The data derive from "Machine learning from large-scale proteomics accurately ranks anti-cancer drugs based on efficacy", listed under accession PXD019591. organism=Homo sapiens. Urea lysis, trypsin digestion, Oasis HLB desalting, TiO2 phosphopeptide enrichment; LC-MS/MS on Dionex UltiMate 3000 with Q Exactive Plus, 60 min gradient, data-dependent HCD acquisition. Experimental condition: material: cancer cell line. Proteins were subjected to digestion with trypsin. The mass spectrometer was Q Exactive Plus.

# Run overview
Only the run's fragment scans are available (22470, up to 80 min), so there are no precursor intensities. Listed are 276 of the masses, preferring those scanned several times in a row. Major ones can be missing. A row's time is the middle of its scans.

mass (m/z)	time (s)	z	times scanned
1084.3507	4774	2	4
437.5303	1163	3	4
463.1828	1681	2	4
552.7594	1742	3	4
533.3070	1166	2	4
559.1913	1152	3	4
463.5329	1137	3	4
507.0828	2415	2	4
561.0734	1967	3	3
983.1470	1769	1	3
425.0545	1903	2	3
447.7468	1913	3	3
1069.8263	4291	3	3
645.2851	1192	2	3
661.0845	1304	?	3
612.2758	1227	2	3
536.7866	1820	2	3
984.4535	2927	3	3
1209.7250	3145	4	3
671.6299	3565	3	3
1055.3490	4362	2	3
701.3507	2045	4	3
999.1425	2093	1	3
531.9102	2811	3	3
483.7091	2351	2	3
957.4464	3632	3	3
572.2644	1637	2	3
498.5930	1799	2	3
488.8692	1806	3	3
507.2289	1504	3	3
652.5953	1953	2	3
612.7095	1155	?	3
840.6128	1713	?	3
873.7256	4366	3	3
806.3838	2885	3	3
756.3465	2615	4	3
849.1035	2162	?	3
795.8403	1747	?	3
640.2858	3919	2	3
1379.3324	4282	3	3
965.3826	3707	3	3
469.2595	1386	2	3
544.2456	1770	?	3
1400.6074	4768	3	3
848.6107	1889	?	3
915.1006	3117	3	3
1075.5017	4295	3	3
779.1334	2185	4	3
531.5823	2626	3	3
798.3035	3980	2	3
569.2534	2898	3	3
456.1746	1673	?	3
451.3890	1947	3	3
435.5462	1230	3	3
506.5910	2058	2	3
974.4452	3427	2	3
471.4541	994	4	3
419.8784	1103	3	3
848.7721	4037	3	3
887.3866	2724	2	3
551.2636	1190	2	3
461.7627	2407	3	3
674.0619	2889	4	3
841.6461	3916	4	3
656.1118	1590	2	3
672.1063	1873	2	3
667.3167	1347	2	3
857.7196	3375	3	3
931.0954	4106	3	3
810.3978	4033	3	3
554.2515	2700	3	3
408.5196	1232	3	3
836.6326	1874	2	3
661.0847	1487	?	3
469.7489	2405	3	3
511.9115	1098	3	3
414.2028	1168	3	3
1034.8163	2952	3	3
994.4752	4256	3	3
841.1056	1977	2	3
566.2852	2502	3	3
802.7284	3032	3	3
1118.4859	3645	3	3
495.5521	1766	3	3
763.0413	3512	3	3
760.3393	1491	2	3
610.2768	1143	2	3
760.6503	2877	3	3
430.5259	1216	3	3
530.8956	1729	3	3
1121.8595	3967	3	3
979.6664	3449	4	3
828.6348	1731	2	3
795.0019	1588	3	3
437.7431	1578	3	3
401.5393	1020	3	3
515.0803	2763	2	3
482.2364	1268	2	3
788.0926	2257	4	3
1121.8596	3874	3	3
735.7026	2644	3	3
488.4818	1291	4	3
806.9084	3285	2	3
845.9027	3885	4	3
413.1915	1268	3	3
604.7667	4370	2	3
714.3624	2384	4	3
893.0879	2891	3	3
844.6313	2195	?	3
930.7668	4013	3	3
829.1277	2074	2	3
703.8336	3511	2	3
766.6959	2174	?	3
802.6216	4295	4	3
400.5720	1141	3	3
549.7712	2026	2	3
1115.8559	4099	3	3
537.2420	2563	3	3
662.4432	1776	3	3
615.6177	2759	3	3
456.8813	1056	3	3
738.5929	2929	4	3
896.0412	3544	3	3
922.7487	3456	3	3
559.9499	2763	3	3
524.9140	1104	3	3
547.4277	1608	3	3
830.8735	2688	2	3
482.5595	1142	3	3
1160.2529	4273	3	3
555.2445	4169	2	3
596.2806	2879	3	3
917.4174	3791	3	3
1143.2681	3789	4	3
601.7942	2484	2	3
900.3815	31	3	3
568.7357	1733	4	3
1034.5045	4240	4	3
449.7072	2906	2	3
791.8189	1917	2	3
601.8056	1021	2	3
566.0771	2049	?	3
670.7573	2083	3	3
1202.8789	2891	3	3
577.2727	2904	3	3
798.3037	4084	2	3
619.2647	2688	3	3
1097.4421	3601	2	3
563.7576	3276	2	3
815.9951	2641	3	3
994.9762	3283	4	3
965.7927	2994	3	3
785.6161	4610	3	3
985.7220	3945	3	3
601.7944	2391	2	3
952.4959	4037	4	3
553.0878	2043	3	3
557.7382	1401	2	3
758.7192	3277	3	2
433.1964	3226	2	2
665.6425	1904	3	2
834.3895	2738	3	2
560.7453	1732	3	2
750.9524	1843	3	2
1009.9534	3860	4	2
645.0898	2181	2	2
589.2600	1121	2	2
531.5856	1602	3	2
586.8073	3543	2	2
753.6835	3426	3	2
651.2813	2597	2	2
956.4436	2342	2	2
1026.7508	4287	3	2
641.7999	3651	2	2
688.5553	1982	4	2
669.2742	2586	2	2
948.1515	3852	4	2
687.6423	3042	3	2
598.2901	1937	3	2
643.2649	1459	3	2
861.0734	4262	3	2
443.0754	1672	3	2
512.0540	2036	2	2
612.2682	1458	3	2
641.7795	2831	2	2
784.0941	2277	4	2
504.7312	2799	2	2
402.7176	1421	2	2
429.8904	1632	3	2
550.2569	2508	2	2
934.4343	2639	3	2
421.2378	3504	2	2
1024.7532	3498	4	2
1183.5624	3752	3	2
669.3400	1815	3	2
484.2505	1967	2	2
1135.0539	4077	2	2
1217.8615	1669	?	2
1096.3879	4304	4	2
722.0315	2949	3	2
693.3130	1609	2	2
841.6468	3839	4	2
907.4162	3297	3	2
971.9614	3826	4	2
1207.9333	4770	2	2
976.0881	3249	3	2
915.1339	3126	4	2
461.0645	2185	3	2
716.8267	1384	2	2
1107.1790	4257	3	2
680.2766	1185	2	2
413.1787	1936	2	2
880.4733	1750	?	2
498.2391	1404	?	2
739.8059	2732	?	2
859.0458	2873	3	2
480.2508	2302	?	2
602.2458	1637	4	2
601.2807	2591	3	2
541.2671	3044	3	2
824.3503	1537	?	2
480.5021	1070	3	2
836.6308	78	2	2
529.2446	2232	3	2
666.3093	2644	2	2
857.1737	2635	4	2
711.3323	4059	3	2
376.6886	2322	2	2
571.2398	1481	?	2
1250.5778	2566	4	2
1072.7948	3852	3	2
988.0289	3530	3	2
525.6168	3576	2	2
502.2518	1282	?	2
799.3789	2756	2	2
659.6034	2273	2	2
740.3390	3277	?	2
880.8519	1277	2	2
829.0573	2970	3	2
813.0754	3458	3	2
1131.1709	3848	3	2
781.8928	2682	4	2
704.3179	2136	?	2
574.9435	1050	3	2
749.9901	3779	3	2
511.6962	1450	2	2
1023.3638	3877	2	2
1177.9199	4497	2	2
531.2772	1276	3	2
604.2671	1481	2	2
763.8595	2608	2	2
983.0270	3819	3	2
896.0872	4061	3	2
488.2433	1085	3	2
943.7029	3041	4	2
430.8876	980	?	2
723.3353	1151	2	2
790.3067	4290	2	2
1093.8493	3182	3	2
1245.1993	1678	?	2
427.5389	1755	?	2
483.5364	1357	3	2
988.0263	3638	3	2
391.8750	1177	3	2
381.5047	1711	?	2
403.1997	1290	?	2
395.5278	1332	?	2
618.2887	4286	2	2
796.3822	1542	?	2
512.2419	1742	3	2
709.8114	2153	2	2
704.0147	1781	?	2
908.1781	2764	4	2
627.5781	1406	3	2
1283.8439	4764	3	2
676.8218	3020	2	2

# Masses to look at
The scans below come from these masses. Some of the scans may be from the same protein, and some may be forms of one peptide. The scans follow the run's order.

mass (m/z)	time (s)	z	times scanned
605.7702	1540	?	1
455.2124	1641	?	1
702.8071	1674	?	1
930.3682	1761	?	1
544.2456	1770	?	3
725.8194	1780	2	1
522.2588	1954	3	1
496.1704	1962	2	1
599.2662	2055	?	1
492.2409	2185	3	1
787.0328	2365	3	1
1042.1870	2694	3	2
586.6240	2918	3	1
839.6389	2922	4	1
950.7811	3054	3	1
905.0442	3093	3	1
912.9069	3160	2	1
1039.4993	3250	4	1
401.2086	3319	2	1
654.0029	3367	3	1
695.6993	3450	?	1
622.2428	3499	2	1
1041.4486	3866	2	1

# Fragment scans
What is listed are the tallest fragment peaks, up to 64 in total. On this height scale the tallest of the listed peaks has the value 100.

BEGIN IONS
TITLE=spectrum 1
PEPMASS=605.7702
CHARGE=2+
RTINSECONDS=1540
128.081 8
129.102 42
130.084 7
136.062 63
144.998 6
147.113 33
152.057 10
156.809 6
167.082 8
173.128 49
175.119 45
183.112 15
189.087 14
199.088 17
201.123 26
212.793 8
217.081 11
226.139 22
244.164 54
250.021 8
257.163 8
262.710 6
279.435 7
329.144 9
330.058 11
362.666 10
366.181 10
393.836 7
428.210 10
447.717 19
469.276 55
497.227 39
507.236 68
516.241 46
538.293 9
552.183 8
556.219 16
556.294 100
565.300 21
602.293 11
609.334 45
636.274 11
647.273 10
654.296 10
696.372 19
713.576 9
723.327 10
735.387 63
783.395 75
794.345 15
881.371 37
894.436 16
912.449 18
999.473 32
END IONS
Peak assignments:
* 147.113 = y1
* 244.164 = y2
* 469.276 = y4
* 636.274 = y5
* 794.345 = y7
* 881.371 = y8
* 201.123 = b2
* 129.102 = y1-H2O
* 130.084 = y1-NH3
* 538.293 = y5-H3PO4
* 609.334 = y6-H3PO4
* 696.372 = y7-H3PO4
* 783.395 = y8-H3PO4
* 912.449 = y9-H3PO4
* 999.473 = y10-H3PO4
* 183.112 = b2-H2O
* 173.128 = a2
Peptide call: LSESSAS(+79.97)PQPK
Confidence: near certain, 99%
Protein: MSL complex subunit 3 (MSL3, Q8N5Y2)

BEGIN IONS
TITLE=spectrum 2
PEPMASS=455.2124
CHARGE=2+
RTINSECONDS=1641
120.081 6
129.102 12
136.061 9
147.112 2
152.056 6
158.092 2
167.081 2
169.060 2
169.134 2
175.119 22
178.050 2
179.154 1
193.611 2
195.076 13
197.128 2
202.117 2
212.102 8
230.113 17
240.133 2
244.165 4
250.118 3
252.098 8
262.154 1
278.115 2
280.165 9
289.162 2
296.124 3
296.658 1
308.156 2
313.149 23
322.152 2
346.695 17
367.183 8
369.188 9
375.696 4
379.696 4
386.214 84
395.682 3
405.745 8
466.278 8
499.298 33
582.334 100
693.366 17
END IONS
Peak assignments:
* 175.119 = y1
* 289.162 = y2
* 386.214 = y3
* 499.298 = y4
* 230.113 = b2
* 158.092 = y1-NH3
* 369.188 = y3-NH3
* 582.334 = y5-H3PO4
* 395.682 = y6-H2O²⁺
* 212.102 = b2-H2O
* 313.149 = b3-H3PO4
* 202.117 = a2
Peptide call: TQT(+79.97)LPNR
Confidence: near certain, 98%
Protein: Rho GTPase-activating protein 25 (ARHGAP25, P42331)

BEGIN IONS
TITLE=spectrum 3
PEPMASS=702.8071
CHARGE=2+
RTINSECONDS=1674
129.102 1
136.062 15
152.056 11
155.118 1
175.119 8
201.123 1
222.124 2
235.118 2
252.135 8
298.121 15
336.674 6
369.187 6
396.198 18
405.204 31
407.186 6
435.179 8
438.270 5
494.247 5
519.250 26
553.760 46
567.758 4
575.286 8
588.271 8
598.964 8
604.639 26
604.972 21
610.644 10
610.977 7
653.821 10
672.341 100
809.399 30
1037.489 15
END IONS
Peak assignments:
* 175.119 = y1
* 575.286 = y6
* 672.341 = y7
* 336.674 = y7²⁺
* 809.399 = y8
* 405.204 = y8²⁺
* 1037.489 = y10
* 519.250 = y10²⁺
* 201.123 = b2
* 396.198 = y8-H2O²⁺
* 553.760 = y11-H3PO4²⁺
* 653.821 = precursor-H3PO4²⁺
* 235.118 = int(HP)
Peptide call: ISS(+79.97)PMHPSAGGQR
Confidence: near certain, 99%
Protein: Transcription elongation factor SPT5 (SUPT5H, O00267)

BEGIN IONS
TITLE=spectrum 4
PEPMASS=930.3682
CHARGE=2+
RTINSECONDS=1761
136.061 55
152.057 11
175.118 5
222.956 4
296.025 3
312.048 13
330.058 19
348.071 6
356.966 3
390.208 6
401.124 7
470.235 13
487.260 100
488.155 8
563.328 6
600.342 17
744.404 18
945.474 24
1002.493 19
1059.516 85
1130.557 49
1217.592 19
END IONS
Peak assignments:
* 175.118 = y1
* 390.208 = y3
* 487.260 = y4
* 600.342 = y5
* 744.404 = y7
* 945.474 = y10
* 1002.493 = y11
* 1059.516 = y12
* 1130.557 = y13
* 1217.592 = y14
* 470.235 = y4-NH3
* 401.124 = b5-H2O
* 488.155 = b6-H3PO4
Peptide call: GGGSC(+57.02)S(+79.97)GSAGGGGSGSLPSQR
Confidence: toss-up, 50%
Other candidates: GGGS(+79.97)C(+57.02)SGSAGGGGSGSLPSQR [toss-up, 45%]
Localization is not certain.
Protein: Protein CASC3 (CASC3, O15234)

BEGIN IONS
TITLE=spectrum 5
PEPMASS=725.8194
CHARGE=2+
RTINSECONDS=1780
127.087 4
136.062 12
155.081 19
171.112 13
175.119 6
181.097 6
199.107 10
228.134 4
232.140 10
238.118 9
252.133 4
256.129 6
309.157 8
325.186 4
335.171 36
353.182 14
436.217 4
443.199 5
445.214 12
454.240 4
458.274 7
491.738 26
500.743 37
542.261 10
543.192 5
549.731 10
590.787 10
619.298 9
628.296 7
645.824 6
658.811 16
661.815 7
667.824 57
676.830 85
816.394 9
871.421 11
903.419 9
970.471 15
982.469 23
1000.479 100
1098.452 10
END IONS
Peak assignments:
* 175.119 = y1
* 232.140 = y2
* 543.192 = y5
* 1098.452 = y11
* 549.731 = y11²⁺
* 155.081 = b2
* 252.133 = b3
* 353.182 = b4
* 445.214 = y5-H3PO4
* 816.394 = y9-H3PO4
* 903.419 = y10-H3PO4
* 1000.479 = y11-H3PO4
* 500.743 = y11-H3PO4²⁺
* 335.171 = b4-H2O
* 127.087 = a2
* 325.186 = a4
* 676.830 = precursor-H3PO4²⁺
* 171.112 = int(PT-CO)
* 181.097 = int(PT-H2O)
* 199.107 = int(PT)
* 238.118 = int(GPT-H2O)
* 256.129 = int(GPT)
Peptide call: PGPTPSGTNVGSS(+79.97)GR
Confidence: likely, 65%
Other candidates: PGPTPSGTNVGS(+79.97)SGR [long shot, 35%]
Localization is not certain.
Protein: Protein transport protein Sec61 subunit beta (SEC61B, P60468)

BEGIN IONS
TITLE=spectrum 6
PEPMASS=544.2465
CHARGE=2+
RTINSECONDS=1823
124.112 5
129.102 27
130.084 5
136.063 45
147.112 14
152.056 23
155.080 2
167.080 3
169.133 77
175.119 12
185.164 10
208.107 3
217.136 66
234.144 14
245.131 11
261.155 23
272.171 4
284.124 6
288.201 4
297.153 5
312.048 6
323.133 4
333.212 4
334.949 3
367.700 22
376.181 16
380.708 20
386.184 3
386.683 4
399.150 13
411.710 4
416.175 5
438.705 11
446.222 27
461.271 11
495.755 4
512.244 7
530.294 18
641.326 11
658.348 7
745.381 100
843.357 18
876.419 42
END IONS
Peak assignments:
* 147.112 = y1
* 234.144 = y2
* 333.212 = y3
* 461.271 = y4
* 843.357 = y7
* 245.131 = b2
* 129.102 = y1-H2O
* 530.294 = y5-H3PO4
* 658.348 = y6-H3PO4
* 745.381 = y7-H3PO4
* 876.419 = y8-H3PO4
* 217.136 = a2
Peptide call: IMSQS(+79.97)QVSK
Confidence: very likely, 90%
Other candidates: IMS(+79.97)QSQVSK [long shot, 10%]
Localization is not certain.
Protein: Double-strand break repair protein MRE11 (MRE11, P49959)

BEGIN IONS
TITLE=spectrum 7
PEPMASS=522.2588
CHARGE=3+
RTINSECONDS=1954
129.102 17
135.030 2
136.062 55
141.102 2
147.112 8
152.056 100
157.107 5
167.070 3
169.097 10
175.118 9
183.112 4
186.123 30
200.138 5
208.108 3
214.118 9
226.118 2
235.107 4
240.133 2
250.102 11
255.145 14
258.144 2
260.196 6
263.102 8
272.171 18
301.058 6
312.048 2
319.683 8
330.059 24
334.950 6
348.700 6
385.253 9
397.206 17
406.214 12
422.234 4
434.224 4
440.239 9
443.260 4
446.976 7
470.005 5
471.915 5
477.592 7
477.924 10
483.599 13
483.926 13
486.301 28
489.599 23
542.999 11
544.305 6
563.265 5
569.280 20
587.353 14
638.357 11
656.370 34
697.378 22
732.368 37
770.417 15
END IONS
Peak assignments:
* 175.118 = y1
* 272.171 = y2
* 385.253 = y3
* 486.301 = y4
* 587.353 = y5
* 563.265 = y9²⁺
* 440.239 = b3
* 569.280 = b4
* 697.378 = b5
* 406.214 = b6²⁺
* 157.107 = y1-H2O
* 255.145 = y2-NH3
* 656.370 = y6-H3PO4
* 770.417 = y7-H3PO4
* 422.234 = b3-H2O
* 397.206 = b6-H2O²⁺
* 489.599 = precursor-H3PO4³⁺
Peptide call: RPWEKNS(+79.97)TTLPR
Confidence: very likely, 95%
Protein: Vasodilator-stimulated phosphoprotein (VASP, P50552)

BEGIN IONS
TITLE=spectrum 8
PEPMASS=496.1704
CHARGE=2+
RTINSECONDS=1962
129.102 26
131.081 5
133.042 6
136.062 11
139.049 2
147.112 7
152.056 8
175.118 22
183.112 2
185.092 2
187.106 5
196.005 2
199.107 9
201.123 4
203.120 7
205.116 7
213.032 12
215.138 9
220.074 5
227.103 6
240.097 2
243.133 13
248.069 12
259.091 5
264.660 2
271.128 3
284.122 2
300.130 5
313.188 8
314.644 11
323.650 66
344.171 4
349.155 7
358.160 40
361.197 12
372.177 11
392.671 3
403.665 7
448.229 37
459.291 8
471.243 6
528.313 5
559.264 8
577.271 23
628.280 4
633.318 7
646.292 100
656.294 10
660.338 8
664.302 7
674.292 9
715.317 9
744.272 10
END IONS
Peak assignments:
* 175.118 = y1
* 361.197 = y2
* 448.229 = y3
* 577.271 = y4
* 744.272 = y5
* 248.069 = b2
* 344.171 = y2-NH3
* 559.264 = y4-H2O
* 646.292 = y5-H3PO4
* 323.650 = y5-H3PO4²⁺
* 403.665 = y6-H3PO4²⁺
* 220.074 = a2
* 133.042 = imm C(cam)
Peptide call: SC(+57.02)S(+79.97)ESWR
Confidence: near certain, 99%
Protein: Rho guanine nucleotide exchange factor 18 (ARHGEF18, Q6ZSZ5)

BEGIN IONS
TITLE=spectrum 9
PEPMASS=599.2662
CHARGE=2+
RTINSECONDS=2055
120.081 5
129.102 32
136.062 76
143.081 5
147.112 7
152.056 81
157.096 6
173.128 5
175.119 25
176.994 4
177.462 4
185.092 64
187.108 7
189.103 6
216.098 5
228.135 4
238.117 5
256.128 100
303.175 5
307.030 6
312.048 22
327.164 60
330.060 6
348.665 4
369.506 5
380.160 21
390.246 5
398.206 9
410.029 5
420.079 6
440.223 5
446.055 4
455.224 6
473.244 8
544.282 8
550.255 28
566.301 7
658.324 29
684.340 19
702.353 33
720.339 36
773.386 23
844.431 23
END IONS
Peak assignments:
* 175.119 = y1
* 303.175 = y2
* 185.092 = b2
* 256.128 = b3
* 327.164 = b4
* 398.206 = b5
* 455.224 = b6
* 473.244 = y4-H3PO4
* 544.282 = y5-H3PO4
* 702.353 = y7-H3PO4
* 773.386 = y8-H3PO4
* 844.431 = y9-H3PO4
* 238.117 = b3-H2O
* 157.096 = a2
* 228.135 = a3
* 143.081 = int(AA)
Peptide call: (+42.01)-AAAAAGTATS(+79.97)QR
Confidence: toss-up, 60%
Other candidates: (+42.01)-AAAAAGTAT(+79.97)SQR [long shot, 35%]
Localization is not certain.
Protein: Protein SGT1 homolog (SUGT1, Q9Y2Z0)

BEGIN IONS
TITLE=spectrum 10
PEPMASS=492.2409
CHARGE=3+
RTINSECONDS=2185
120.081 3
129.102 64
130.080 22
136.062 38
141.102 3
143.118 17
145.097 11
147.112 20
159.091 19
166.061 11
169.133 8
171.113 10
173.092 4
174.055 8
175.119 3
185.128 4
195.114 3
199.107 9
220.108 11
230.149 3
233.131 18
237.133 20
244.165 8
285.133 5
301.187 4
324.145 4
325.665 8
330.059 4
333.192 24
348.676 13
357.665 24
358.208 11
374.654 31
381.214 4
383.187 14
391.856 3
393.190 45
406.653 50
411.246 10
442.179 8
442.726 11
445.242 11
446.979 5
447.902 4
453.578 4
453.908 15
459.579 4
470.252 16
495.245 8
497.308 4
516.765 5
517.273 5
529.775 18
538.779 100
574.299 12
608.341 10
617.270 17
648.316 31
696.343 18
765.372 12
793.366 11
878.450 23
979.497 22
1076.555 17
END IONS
Peak assignments:
* 147.112 = y1
* 333.192 = y2
* 470.252 = y3
* 696.343 = y5
* 348.676 = y5²⁺
* 230.149 = b2
* 301.187 = b3
* 129.102 = y1-H2O
* 765.372 = y6-H3PO4
* 383.187 = y6-H3PO4²⁺
* 878.450 = y7-H3PO4
* 979.497 = y8-H3PO4
* 1076.555 = y9-H3PO4
* 538.779 = y9-H3PO4²⁺
* 574.299 = y10-H3PO4²⁺
* 381.214 = b4-NH3
* 459.579 = precursor-H3PO4³⁺
* 159.091 = imm W
Peptide call: KTAPTLS(+79.97)PEHWK
Confidence: near certain, 99%
Protein: Chromosome alignment-maintaining phosphoprotein 1 (CHAMP1, Q96JM3)

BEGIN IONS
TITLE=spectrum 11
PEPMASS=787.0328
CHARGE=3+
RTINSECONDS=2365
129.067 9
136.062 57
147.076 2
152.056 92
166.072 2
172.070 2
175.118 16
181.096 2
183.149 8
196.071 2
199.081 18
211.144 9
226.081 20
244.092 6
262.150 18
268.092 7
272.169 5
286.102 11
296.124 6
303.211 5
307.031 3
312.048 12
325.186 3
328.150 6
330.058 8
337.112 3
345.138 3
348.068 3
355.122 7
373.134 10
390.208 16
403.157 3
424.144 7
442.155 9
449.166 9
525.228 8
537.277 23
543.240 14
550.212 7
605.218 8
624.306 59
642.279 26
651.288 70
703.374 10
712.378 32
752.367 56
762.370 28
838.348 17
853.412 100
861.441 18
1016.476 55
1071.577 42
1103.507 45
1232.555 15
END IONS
Peak assignments:
* 175.118 = y1
* 303.211 = y2
* 762.370 = y6
* 861.441 = y7
* 1071.577 = y9
* 752.367 = y13²⁺
* 1016.476 = y18²⁺
* 328.150 = b3
* 543.240 = b5
* 703.374 = y13-H3PO4²⁺
* 181.096 = b2-H2O
* 525.228 = b5-H2O
* 345.138 = int(ESQ)
* 355.122 = int(QDE-H2O)
* 373.134 = int(QDE)
Peptide call: TPESQPDTPPGT(+79.97)PLVSQDEKR
Confidence: likely, 75%
Other candidates: TPESQPDT(+79.97)PPGTPLVSQDEKR [long shot, 15%]
Localization is not certain.
Protein: Bifunctional polynucleotide phosphatase/kinase (PNKP, Q96T60)

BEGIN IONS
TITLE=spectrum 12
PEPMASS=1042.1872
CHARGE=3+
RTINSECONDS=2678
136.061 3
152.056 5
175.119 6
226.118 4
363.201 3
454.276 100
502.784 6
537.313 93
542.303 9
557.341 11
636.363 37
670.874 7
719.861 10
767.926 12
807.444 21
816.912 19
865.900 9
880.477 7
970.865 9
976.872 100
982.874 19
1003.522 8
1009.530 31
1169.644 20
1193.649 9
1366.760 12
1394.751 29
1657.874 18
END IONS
Peak assignments:
* 175.119 = y1
* 557.341 = y5
* 454.276 = y8²⁺
* 865.900 = y15²⁺
* 542.303 = b6
* 807.444 = b9
* 1169.644 = b13
* 1394.751 = b15
* 537.313 = y10-H3PO4²⁺
* 636.363 = y12-H3PO4²⁺
* 719.861 = y13-H3PO4²⁺
* 816.912 = y15-H3PO4²⁺
* 226.118 = b3-H2O
* 1657.874 = b18-H3PO4
* 1366.760 = a15
* 1009.530 = precursor-H3PO4³⁺
* 363.201 = int(PPAP)
Peptide call: AATAARPPAPPPAPQPPS(+79.97)PTPS(+79.97)PPRPTLAR
Confidence: very likely, 85%
Other candidates: anything else [long shot, 15%]
Protein: Isoform 3 of Proline-rich AKT1 substrate 1 (AKT1S1, Q96B36-3) (or a close relative)

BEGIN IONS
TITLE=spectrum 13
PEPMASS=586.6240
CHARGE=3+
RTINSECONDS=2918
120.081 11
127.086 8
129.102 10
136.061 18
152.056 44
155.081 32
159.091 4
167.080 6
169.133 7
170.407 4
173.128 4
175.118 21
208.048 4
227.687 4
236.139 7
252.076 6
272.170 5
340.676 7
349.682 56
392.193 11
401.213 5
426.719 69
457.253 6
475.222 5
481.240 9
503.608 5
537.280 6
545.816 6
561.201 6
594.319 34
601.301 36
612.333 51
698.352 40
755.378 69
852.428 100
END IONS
Peak assignments:
* 175.118 = y1
* 457.253 = y4
* 601.301 = y6
* 698.352 = y7
* 349.682 = y7²⁺
* 755.378 = y8
* 852.428 = y9
* 426.719 = y9²⁺
* 340.676 = y7-H2O²⁺
* 612.333 = b6-H3PO4
* 173.128 = a2
* 127.086 = int(PG-CO)
* 155.081 = int(PG)
Peptide call: ISQTS(+79.97)LPVPGPGSGPQR
Confidence: toss-up, 55%
Other candidates: IS(+79.97)QTSLPVPGPGSGPQR [long shot, 20%]; ISQT(+79.97)SLPVPGPGSGPQR [long shot, 10%]
Localization is not certain.
Protein: Isoform 2 of Ribosomal protein S6 kinase alpha-1 (RPS6KA1, Q15418-2)

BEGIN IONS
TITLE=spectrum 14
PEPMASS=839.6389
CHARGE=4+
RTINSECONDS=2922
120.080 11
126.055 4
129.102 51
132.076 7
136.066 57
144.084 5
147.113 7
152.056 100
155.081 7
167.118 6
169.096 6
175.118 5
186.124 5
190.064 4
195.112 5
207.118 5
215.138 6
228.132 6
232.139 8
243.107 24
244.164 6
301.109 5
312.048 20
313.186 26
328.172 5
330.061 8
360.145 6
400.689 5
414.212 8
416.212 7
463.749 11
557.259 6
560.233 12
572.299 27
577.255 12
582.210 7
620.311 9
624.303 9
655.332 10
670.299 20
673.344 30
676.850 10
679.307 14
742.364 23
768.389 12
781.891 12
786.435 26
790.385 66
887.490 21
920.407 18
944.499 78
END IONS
Peak assignments:
* 147.113 = y1
* 416.212 = b4
* 572.299 = b6
* 673.344 = b7
* 786.435 = b8
* 887.490 = b9
* 944.499 = b10
* 129.102 = y1-H2O
* 679.307 = y12-H3PO4²⁺
* 655.332 = b7-H2O
* 328.172 = b7-H2O²⁺
* 463.749 = b10-H2O²⁺
* 313.186 = int(KPS)
Peptide call: KATDGVTLTGINQTGDQSLPS(+79.97)KPSSVS(+79.97)SYEK
Confidence: long shot, 10%
Other candidates: KATDGVTLTGINQTGDQSLPS(+79.97)KPSSVSS(+79.97)YEK [long shot, 10%]; KATDGVTLTGINQTGDQSLPSKPSS(+79.97)VSS(+79.97)YEK [long shot, 10%]; KATDGVTLTGINQTGDQSLPSKPSS(+79.97)VS(+79.97)SYEK [long shot, 10%]; anything else [toss-up, 60%]
Localization is not certain.
Protein: Isoform 2 of Protein kinase C and casein kinase substrate in neurons protein 2 (PACSIN2, Q9UNF0-2), if the peptide is right

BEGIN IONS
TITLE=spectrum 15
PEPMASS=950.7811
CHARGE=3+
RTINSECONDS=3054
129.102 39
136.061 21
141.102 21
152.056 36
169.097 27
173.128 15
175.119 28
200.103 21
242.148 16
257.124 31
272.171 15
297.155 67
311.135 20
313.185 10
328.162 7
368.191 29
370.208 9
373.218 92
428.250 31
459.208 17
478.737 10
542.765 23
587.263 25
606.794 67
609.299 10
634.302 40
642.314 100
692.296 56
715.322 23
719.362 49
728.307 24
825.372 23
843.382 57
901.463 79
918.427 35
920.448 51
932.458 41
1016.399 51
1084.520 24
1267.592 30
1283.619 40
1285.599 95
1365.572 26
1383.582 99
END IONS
Peak assignments:
* 175.119 = y1
* 373.218 = y3
* 1016.399 = y9
* 1383.582 = y13
* 692.296 = y13²⁺
* 459.208 = b4
* 587.263 = b5
* 715.322 = b6
* 843.382 = b7
* 1084.520 = b9
* 1283.619 = b11
* 918.427 = y9-H3PO4
* 1285.599 = y13-H3PO4
* 1365.572 = y13-H2O
* 825.372 = b7-H2O
* 173.128 = a2
* 141.102 = int(AP-CO)
* 169.097 = int(AP)
* 200.103 = int(QA)
* 242.148 = int(QL)
* 257.124 = int(QQ)
* 297.155 = int(PAQ)
* 313.185 = int(QAL)
* 328.162 = int(QQA)
* 368.191 = int(APAQ)
* 370.208 = int(QQL)
Peptide call: ISEEQQQLQQALAPAQASSNSST(+79.97)PTR
Confidence: toss-up, 45%
Other candidates: ISEEQQQLQQALAPAQASSNS(+79.97)STPTR [long shot, 20%]; ISEEQQQLQQALAPAQASSNSS(+79.97)TPTR [long shot, 15%]; anything else [long shot, 20%]
Localization is not certain.
Protein: Golgin subfamily A member 4 (GOLGA4, Q13439)

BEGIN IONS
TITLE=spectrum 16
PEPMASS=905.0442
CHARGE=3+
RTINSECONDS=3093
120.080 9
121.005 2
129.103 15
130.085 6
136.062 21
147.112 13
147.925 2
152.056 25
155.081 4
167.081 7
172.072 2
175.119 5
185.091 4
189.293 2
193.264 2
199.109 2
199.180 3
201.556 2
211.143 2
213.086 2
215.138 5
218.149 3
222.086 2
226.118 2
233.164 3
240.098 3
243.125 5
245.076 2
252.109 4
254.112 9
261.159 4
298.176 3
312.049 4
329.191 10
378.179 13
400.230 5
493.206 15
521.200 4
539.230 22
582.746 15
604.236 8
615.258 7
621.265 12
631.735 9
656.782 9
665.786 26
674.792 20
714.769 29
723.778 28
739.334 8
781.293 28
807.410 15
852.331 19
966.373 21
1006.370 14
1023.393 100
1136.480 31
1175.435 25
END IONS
Peak assignments:
* 147.112 = y1
* 218.149 = y2
* 378.179 = y3
* 493.206 = y4
* 621.265 = y5
* 781.293 = y6
* 852.331 = y7
* 966.373 = y8
* 1023.393 = y9
* 1136.480 = y10
* 240.098 = b2
* 1175.435 = b10
* 631.735 = b11²⁺
* 129.103 = y1-H2O
* 130.085 = y1-NH3
* 604.236 = y5-NH3
* 1006.370 = y9-NH3
* 222.086 = b2-H2O
* 521.200 = b5-H3PO4
* 539.230 = b10-H3PO4²⁺
* 582.746 = b11-H3PO4²⁺
* 723.778 = b13-H2O²⁺
* 172.072 = int(GN)
* 185.091 = int(PD-CO)
* 213.086 = int(PD)
* 215.138 = int(TL)
Peptide call: (-17.03)-QQS(+79.97)PDADRVDSTTLLGNAC(+57.02)QDC(+57.02)AK
Confidence: near certain, 98%
Protein: Protein FAM118A (FAM118A, Q9NWS6)

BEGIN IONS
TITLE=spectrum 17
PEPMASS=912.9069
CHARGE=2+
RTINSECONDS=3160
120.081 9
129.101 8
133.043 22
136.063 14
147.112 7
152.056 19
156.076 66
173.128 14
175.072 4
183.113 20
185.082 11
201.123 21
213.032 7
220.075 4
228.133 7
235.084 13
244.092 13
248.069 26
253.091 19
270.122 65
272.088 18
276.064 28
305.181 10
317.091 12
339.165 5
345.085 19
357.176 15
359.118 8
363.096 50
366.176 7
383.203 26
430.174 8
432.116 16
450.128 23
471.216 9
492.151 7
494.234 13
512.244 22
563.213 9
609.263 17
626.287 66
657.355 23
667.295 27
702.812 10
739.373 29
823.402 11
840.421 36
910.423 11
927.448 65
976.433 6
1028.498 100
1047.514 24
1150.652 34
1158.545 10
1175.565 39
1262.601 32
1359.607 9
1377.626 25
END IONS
Peak assignments:
* 156.076 = y1
* 270.122 = y2
* 383.203 = y3
* 512.244 = y4
* 626.287 = y5
* 739.373 = y6
* 840.421 = y7
* 927.448 = y8
* 1028.498 = y9
* 1175.565 = y10
* 1262.601 = y11
* 1377.626 = y12
* 201.123 = b2
* 563.213 = b5
* 253.091 = y2-NH3
* 366.176 = y3-NH3
* 494.234 = y4-H2O
* 609.263 = y5-NH3
* 910.423 = y8-NH3
* 1158.545 = y10-NH3
* 1359.607 = y12-H2O
* 183.113 = b2-H2O
* 430.174 = b4-H2O
* 173.128 = a2
* 175.072 = int(SS)
* 220.075 = int(SC(+57.02)-CO)
* 228.133 = int(IN)
* 244.092 = int(NE)
* 248.069 = int(SC(+57.02))
* 276.064 = int(C(+57.02)D)
* 339.165 = int(INE-H2O)
* 345.085 = int(SC(+57.02)D-H2O)
* 357.176 = int(INE)
* 363.096 = int(SC(+57.02)D)
* 450.128 = int(SSC(+57.02)D)
* 471.216 = int(NELN)
* 120.081 = imm F
* 133.043 = imm C(cam)
Peptide call: LSSC(+57.02)DSFTSTINELNH
Confidence: near certain, 99%
Protein: Bifunctional glutamate/proline--tRNA ligase (EPRS1, P07814)

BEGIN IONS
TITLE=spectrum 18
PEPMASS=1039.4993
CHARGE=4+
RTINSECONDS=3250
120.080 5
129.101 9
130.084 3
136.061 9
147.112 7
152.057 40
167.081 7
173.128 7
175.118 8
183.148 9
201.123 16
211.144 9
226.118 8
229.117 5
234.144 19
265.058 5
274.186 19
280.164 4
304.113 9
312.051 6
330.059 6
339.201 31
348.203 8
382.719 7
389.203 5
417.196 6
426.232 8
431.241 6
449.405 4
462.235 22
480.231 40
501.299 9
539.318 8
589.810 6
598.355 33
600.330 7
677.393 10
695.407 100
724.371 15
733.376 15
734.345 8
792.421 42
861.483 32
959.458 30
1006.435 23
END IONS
Peak assignments:
* 147.112 = y1
* 234.144 = y2
* 501.299 = y5
* 598.355 = y6
* 695.407 = y7
* 348.203 = y7²⁺
* 959.458 = y9
* 480.231 = y9²⁺
* 201.123 = b2
* 539.318 = b5
* 733.376 = b14²⁺
* 129.101 = y1-H2O
* 130.084 = y1-NH3
* 677.393 = y7-H2O
* 339.201 = y7-H2O²⁺
* 382.719 = y8-H3PO4²⁺
* 861.483 = y9-H3PO4
* 431.241 = y9-H3PO4²⁺
* 280.164 = b3-H2O
* 724.371 = b14-H2O²⁺
* 173.128 = a2
* 183.148 = int(PL-CO)
* 211.144 = int(PL)
* 229.117 = int(ID)
* 265.058 = int(PS(+79.97))
* 304.113 = int(SDT)
* 426.232 = int(PLQS)
Peptide call: VTPLQSPIDKPSDSLSIGNGDNSQQISNSDTPS(+79.97)PPPGLSK
Confidence: very likely, 90%
Protein: Isoform 2 of CCR4-NOT transcription complex subunit 4 (CNOT4, O95628-2) (or a close relative)

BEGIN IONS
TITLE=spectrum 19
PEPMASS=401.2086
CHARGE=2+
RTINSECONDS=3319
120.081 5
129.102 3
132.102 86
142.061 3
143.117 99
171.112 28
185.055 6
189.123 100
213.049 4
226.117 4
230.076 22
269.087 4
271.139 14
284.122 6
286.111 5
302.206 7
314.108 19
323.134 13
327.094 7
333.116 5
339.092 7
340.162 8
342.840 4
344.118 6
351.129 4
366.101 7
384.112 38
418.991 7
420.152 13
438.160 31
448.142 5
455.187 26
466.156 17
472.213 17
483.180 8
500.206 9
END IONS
Peak assignments:
* 132.102 = y1
* 189.123 = y2
* 302.206 = y3
* 230.076 = b2
* 344.118 = b3
* 500.206 = b5
* 171.112 = y2-H2O
* 213.049 = b2-NH3
* 327.094 = b3-NH3
* 384.112 = b4-NH3
* 483.180 = b5-NH3
* 472.213 = a5
* 271.139 = int(NGV)
* 286.111 = int(NNG)
Peptide call: DNNGVIGL
Confidence: near certain, 98%
Protein: Regulator of chromosome condensation (RCC1, P18754)

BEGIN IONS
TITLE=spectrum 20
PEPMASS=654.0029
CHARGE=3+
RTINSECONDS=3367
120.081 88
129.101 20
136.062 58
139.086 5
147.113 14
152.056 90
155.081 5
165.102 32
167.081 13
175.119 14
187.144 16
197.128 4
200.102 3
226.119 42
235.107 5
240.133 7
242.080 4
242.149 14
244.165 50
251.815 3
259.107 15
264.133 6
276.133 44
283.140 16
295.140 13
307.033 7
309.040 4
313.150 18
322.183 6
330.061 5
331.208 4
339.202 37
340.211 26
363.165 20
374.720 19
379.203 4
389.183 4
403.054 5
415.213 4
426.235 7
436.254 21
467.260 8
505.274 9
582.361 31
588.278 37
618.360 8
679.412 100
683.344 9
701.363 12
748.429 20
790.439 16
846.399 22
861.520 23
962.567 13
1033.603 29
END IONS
Peak assignments:
* 147.113 = y1
* 244.165 = y2
* 582.361 = y5
* 679.412 = y6
* 340.211 = y6²⁺
* 276.133 = b2
* 363.165 = b3
* 588.278 = b5
* 701.363 = b6
* 129.101 = y1-H2O
* 748.429 = y7-H3PO4
* 374.720 = y7-H3PO4²⁺
* 861.520 = y8-H3PO4
* 962.567 = y9-H3PO4
* 1033.603 = y10-H3PO4
* 259.107 = b2-NH3
* 683.344 = b6-H2O
* 200.102 = int(QA)
* 226.119 = int(PQ)
* 242.149 = int(QI)
* 295.140 = int(QSP-H2O)
* 313.150 = int(QSP)
* 339.202 = int(PQI)
* 426.235 = int(SPQI)
* 436.254 = int(PPLQ)
* 467.260 = int(PQIQ)
* 120.081 = imm F
Peptide call: FQSPQIQATIS(+79.97)PPLQPK
Confidence: near certain, 99%
Protein: ATP-dependent RNA helicase DHX29 (DHX29, Q7Z478)

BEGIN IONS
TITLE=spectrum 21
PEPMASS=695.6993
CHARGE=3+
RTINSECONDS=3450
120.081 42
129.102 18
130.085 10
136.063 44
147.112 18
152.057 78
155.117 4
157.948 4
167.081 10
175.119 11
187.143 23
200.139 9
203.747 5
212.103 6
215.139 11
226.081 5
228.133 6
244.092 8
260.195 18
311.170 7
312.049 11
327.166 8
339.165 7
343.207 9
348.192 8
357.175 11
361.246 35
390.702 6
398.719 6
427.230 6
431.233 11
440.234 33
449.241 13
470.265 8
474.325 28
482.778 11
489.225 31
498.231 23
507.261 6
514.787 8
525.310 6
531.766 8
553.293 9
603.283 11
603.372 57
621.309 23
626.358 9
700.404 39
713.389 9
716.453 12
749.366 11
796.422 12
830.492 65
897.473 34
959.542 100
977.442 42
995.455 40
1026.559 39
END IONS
Peak assignments:
* 147.112 = y1
* 260.195 = y2
* 361.246 = y3
* 474.325 = y4
* 603.372 = y5
* 716.453 = y6
* 830.492 = y7
* 959.542 = y8
* 343.207 = b3
* 129.102 = y1-H2O
* 130.085 = y1-NH3
* 525.310 = b5-H3PO4
* 626.358 = b6-H3PO4
* 713.389 = b7-H3PO4
* 995.455 = b9-H2O
* 498.231 = b9-H2O²⁺
* 514.787 = b10-H3PO4²⁺
* 339.165 = int(IEN-H2O)
* 357.175 = int(IEN)
Peptide call: VSRLS(+79.97)TSTTIENIEITIK
Confidence: toss-up, 40%
Other candidates: VSRLSTS(+79.97)TTIENIEITIK [long shot, 25%]; VSRLST(+79.97)STTIENIEITIK [long shot, 15%]; VS(+79.97)RLSTSTTIENIEITIK [long shot, 5%]
Localization is not certain.
Protein: Gamma-adducin (ADD3, Q9UEY8)

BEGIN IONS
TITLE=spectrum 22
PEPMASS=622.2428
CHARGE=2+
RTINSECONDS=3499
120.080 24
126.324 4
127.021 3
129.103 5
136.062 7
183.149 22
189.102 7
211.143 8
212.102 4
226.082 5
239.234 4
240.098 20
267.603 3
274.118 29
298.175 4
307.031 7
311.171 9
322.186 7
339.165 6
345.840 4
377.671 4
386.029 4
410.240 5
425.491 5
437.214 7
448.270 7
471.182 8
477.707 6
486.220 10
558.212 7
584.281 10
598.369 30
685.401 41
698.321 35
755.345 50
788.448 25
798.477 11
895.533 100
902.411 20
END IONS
Peak assignments:
* 322.186 = y2
* 437.214 = y3
* 584.281 = y4
* 698.321 = y5
* 755.345 = y6
* 902.411 = y7
* 486.220 = y8-H3PO4²⁺
* 120.080 = imm F
Peptide call: SSS(+79.97)FGNFDRF
Confidence: toss-up, 55%
Other candidates: SS(+79.97)SFGNFDRF [long shot, 25%]; S(+79.97)SSFGNFDRF [long shot, 20%]
Localization is not certain.
Protein: SAM domain-containing protein SAMSN-1 (SAMSN1, Q9NSI8)

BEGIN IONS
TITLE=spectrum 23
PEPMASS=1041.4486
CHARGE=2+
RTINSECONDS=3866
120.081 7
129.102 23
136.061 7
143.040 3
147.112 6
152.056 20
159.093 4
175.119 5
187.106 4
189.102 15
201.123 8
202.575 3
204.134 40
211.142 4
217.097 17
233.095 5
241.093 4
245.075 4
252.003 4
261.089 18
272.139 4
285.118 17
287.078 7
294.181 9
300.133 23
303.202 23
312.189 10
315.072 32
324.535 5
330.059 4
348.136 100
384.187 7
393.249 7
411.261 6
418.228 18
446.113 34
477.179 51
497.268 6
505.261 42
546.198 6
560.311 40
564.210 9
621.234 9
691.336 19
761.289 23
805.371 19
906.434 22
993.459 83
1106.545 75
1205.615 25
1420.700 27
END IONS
Peak assignments:
* 147.112 = y1
* 204.134 = y2
* 303.202 = y3
* 418.228 = y4
* 505.261 = y5
* 691.336 = y6
* 906.434 = y8
* 993.459 = y9
* 1106.545 = y10
* 1205.615 = y11
* 1420.700 = y14
* 315.072 = b2
* 446.113 = b3
* 129.102 = y1-H2O
* 187.106 = y2-NH3
* 217.097 = b2-H3PO4
* 348.136 = b3-H3PO4
* 477.179 = b4-H3PO4
* 564.210 = b5-H3PO4
* 621.234 = b6-H3PO4
* 287.078 = a2
* 201.123 = int(TV)
* 233.095 = int(ME-CO)
* 261.089 = int(ME)
* 120.081 = imm F
* 159.093 = imm W
Peptide call: S(+79.97)FMESGGTVLSTNWSDVGK
Confidence: near certain, 99%
Protein: Protein SGT1 homolog (SUGT1, Q9Y2Z0)

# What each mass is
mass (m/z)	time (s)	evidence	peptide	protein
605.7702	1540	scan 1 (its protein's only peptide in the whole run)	LSESSAS(+79.97)PQPK	MSL3 (rests on one peptide)
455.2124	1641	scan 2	TQT(+79.97)LPNR	ARHGAP25
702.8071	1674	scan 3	ISS(+79.97)PMHPSAGGQR	SUPT5H
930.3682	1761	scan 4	GGGSC(+57.02)S(+79.97)GSAGGGGSGSLPSQR (site uncertain)	CASC3
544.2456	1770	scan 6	IMSQS(+79.97)QVSK (site uncertain)	MRE11
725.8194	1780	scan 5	PGPTPSGTNVGSS(+79.97)GR (site uncertain)	SEC61B
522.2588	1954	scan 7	RPWEKNS(+79.97)TTLPR	VASP
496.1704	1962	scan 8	SC(+57.02)S(+79.97)ESWR	ARHGEF18
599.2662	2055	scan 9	(+42.01)-AAAAAGTATS(+79.97)QR (site uncertain)	SUGT1
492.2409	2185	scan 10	KTAPTLS(+79.97)PEHWK	CHAMP1
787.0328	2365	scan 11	TPESQPDTPPGT(+79.97)PLVSQDEKR (site uncertain)	PNKP
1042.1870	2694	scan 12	AATAARPPAPPPAPQPPS(+79.97)PTPS(+79.97)PPRPTLAR	AKT1S1 (or a close relative)
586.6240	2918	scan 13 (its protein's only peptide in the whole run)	ISQTS(+79.97)LPVPGPGSGPQR (site uncertain)	RPS6KA1 (rests on one peptide)
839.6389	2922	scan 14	KATDGVTLTGINQTGDQSLPS(+79.97)KPSSVS(+79.97)SYEK (only a guess)	PACSIN2, if the peptide is right
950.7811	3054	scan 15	ISEEQQQLQQALAPAQASSNSST(+79.97)PTR (site uncertain)	GOLGA4
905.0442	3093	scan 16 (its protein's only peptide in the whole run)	(-17.03)-QQS(+79.97)PDADRVDSTTLLGNAC(+57.02)QDC(+57.02)AK	FAM118A (rests on one peptide)
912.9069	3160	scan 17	LSSC(+57.02)DSFTSTINELNH	EPRS1
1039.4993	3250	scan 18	VTPLQSPIDKPSDSLSIGNGDNSQQISNSDTPS(+79.97)PPPGLSK	CNOT4 (or a close relative)
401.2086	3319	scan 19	DNNGVIGL	RCC1
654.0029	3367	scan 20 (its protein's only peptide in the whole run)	FQSPQIQATIS(+79.97)PPLQPK	DHX29 (rests on one peptide)
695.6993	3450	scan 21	VSRLS(+79.97)TSTTIENIEITIK (site uncertain)	ADD3
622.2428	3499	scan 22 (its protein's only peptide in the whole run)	SSS(+79.97)FGNFDRF (site uncertain)	SAMSN1 (rests on one peptide)
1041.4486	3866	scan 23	S(+79.97)FMESGGTVLSTNWSDVGK	SUGT1

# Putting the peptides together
- Scans 9 and 23: 2 peptides of Protein SGT1 homolog (SUGT1, Q9Y2Z0). These scans cover residues 2-13 and 331-349 of its 365 residues.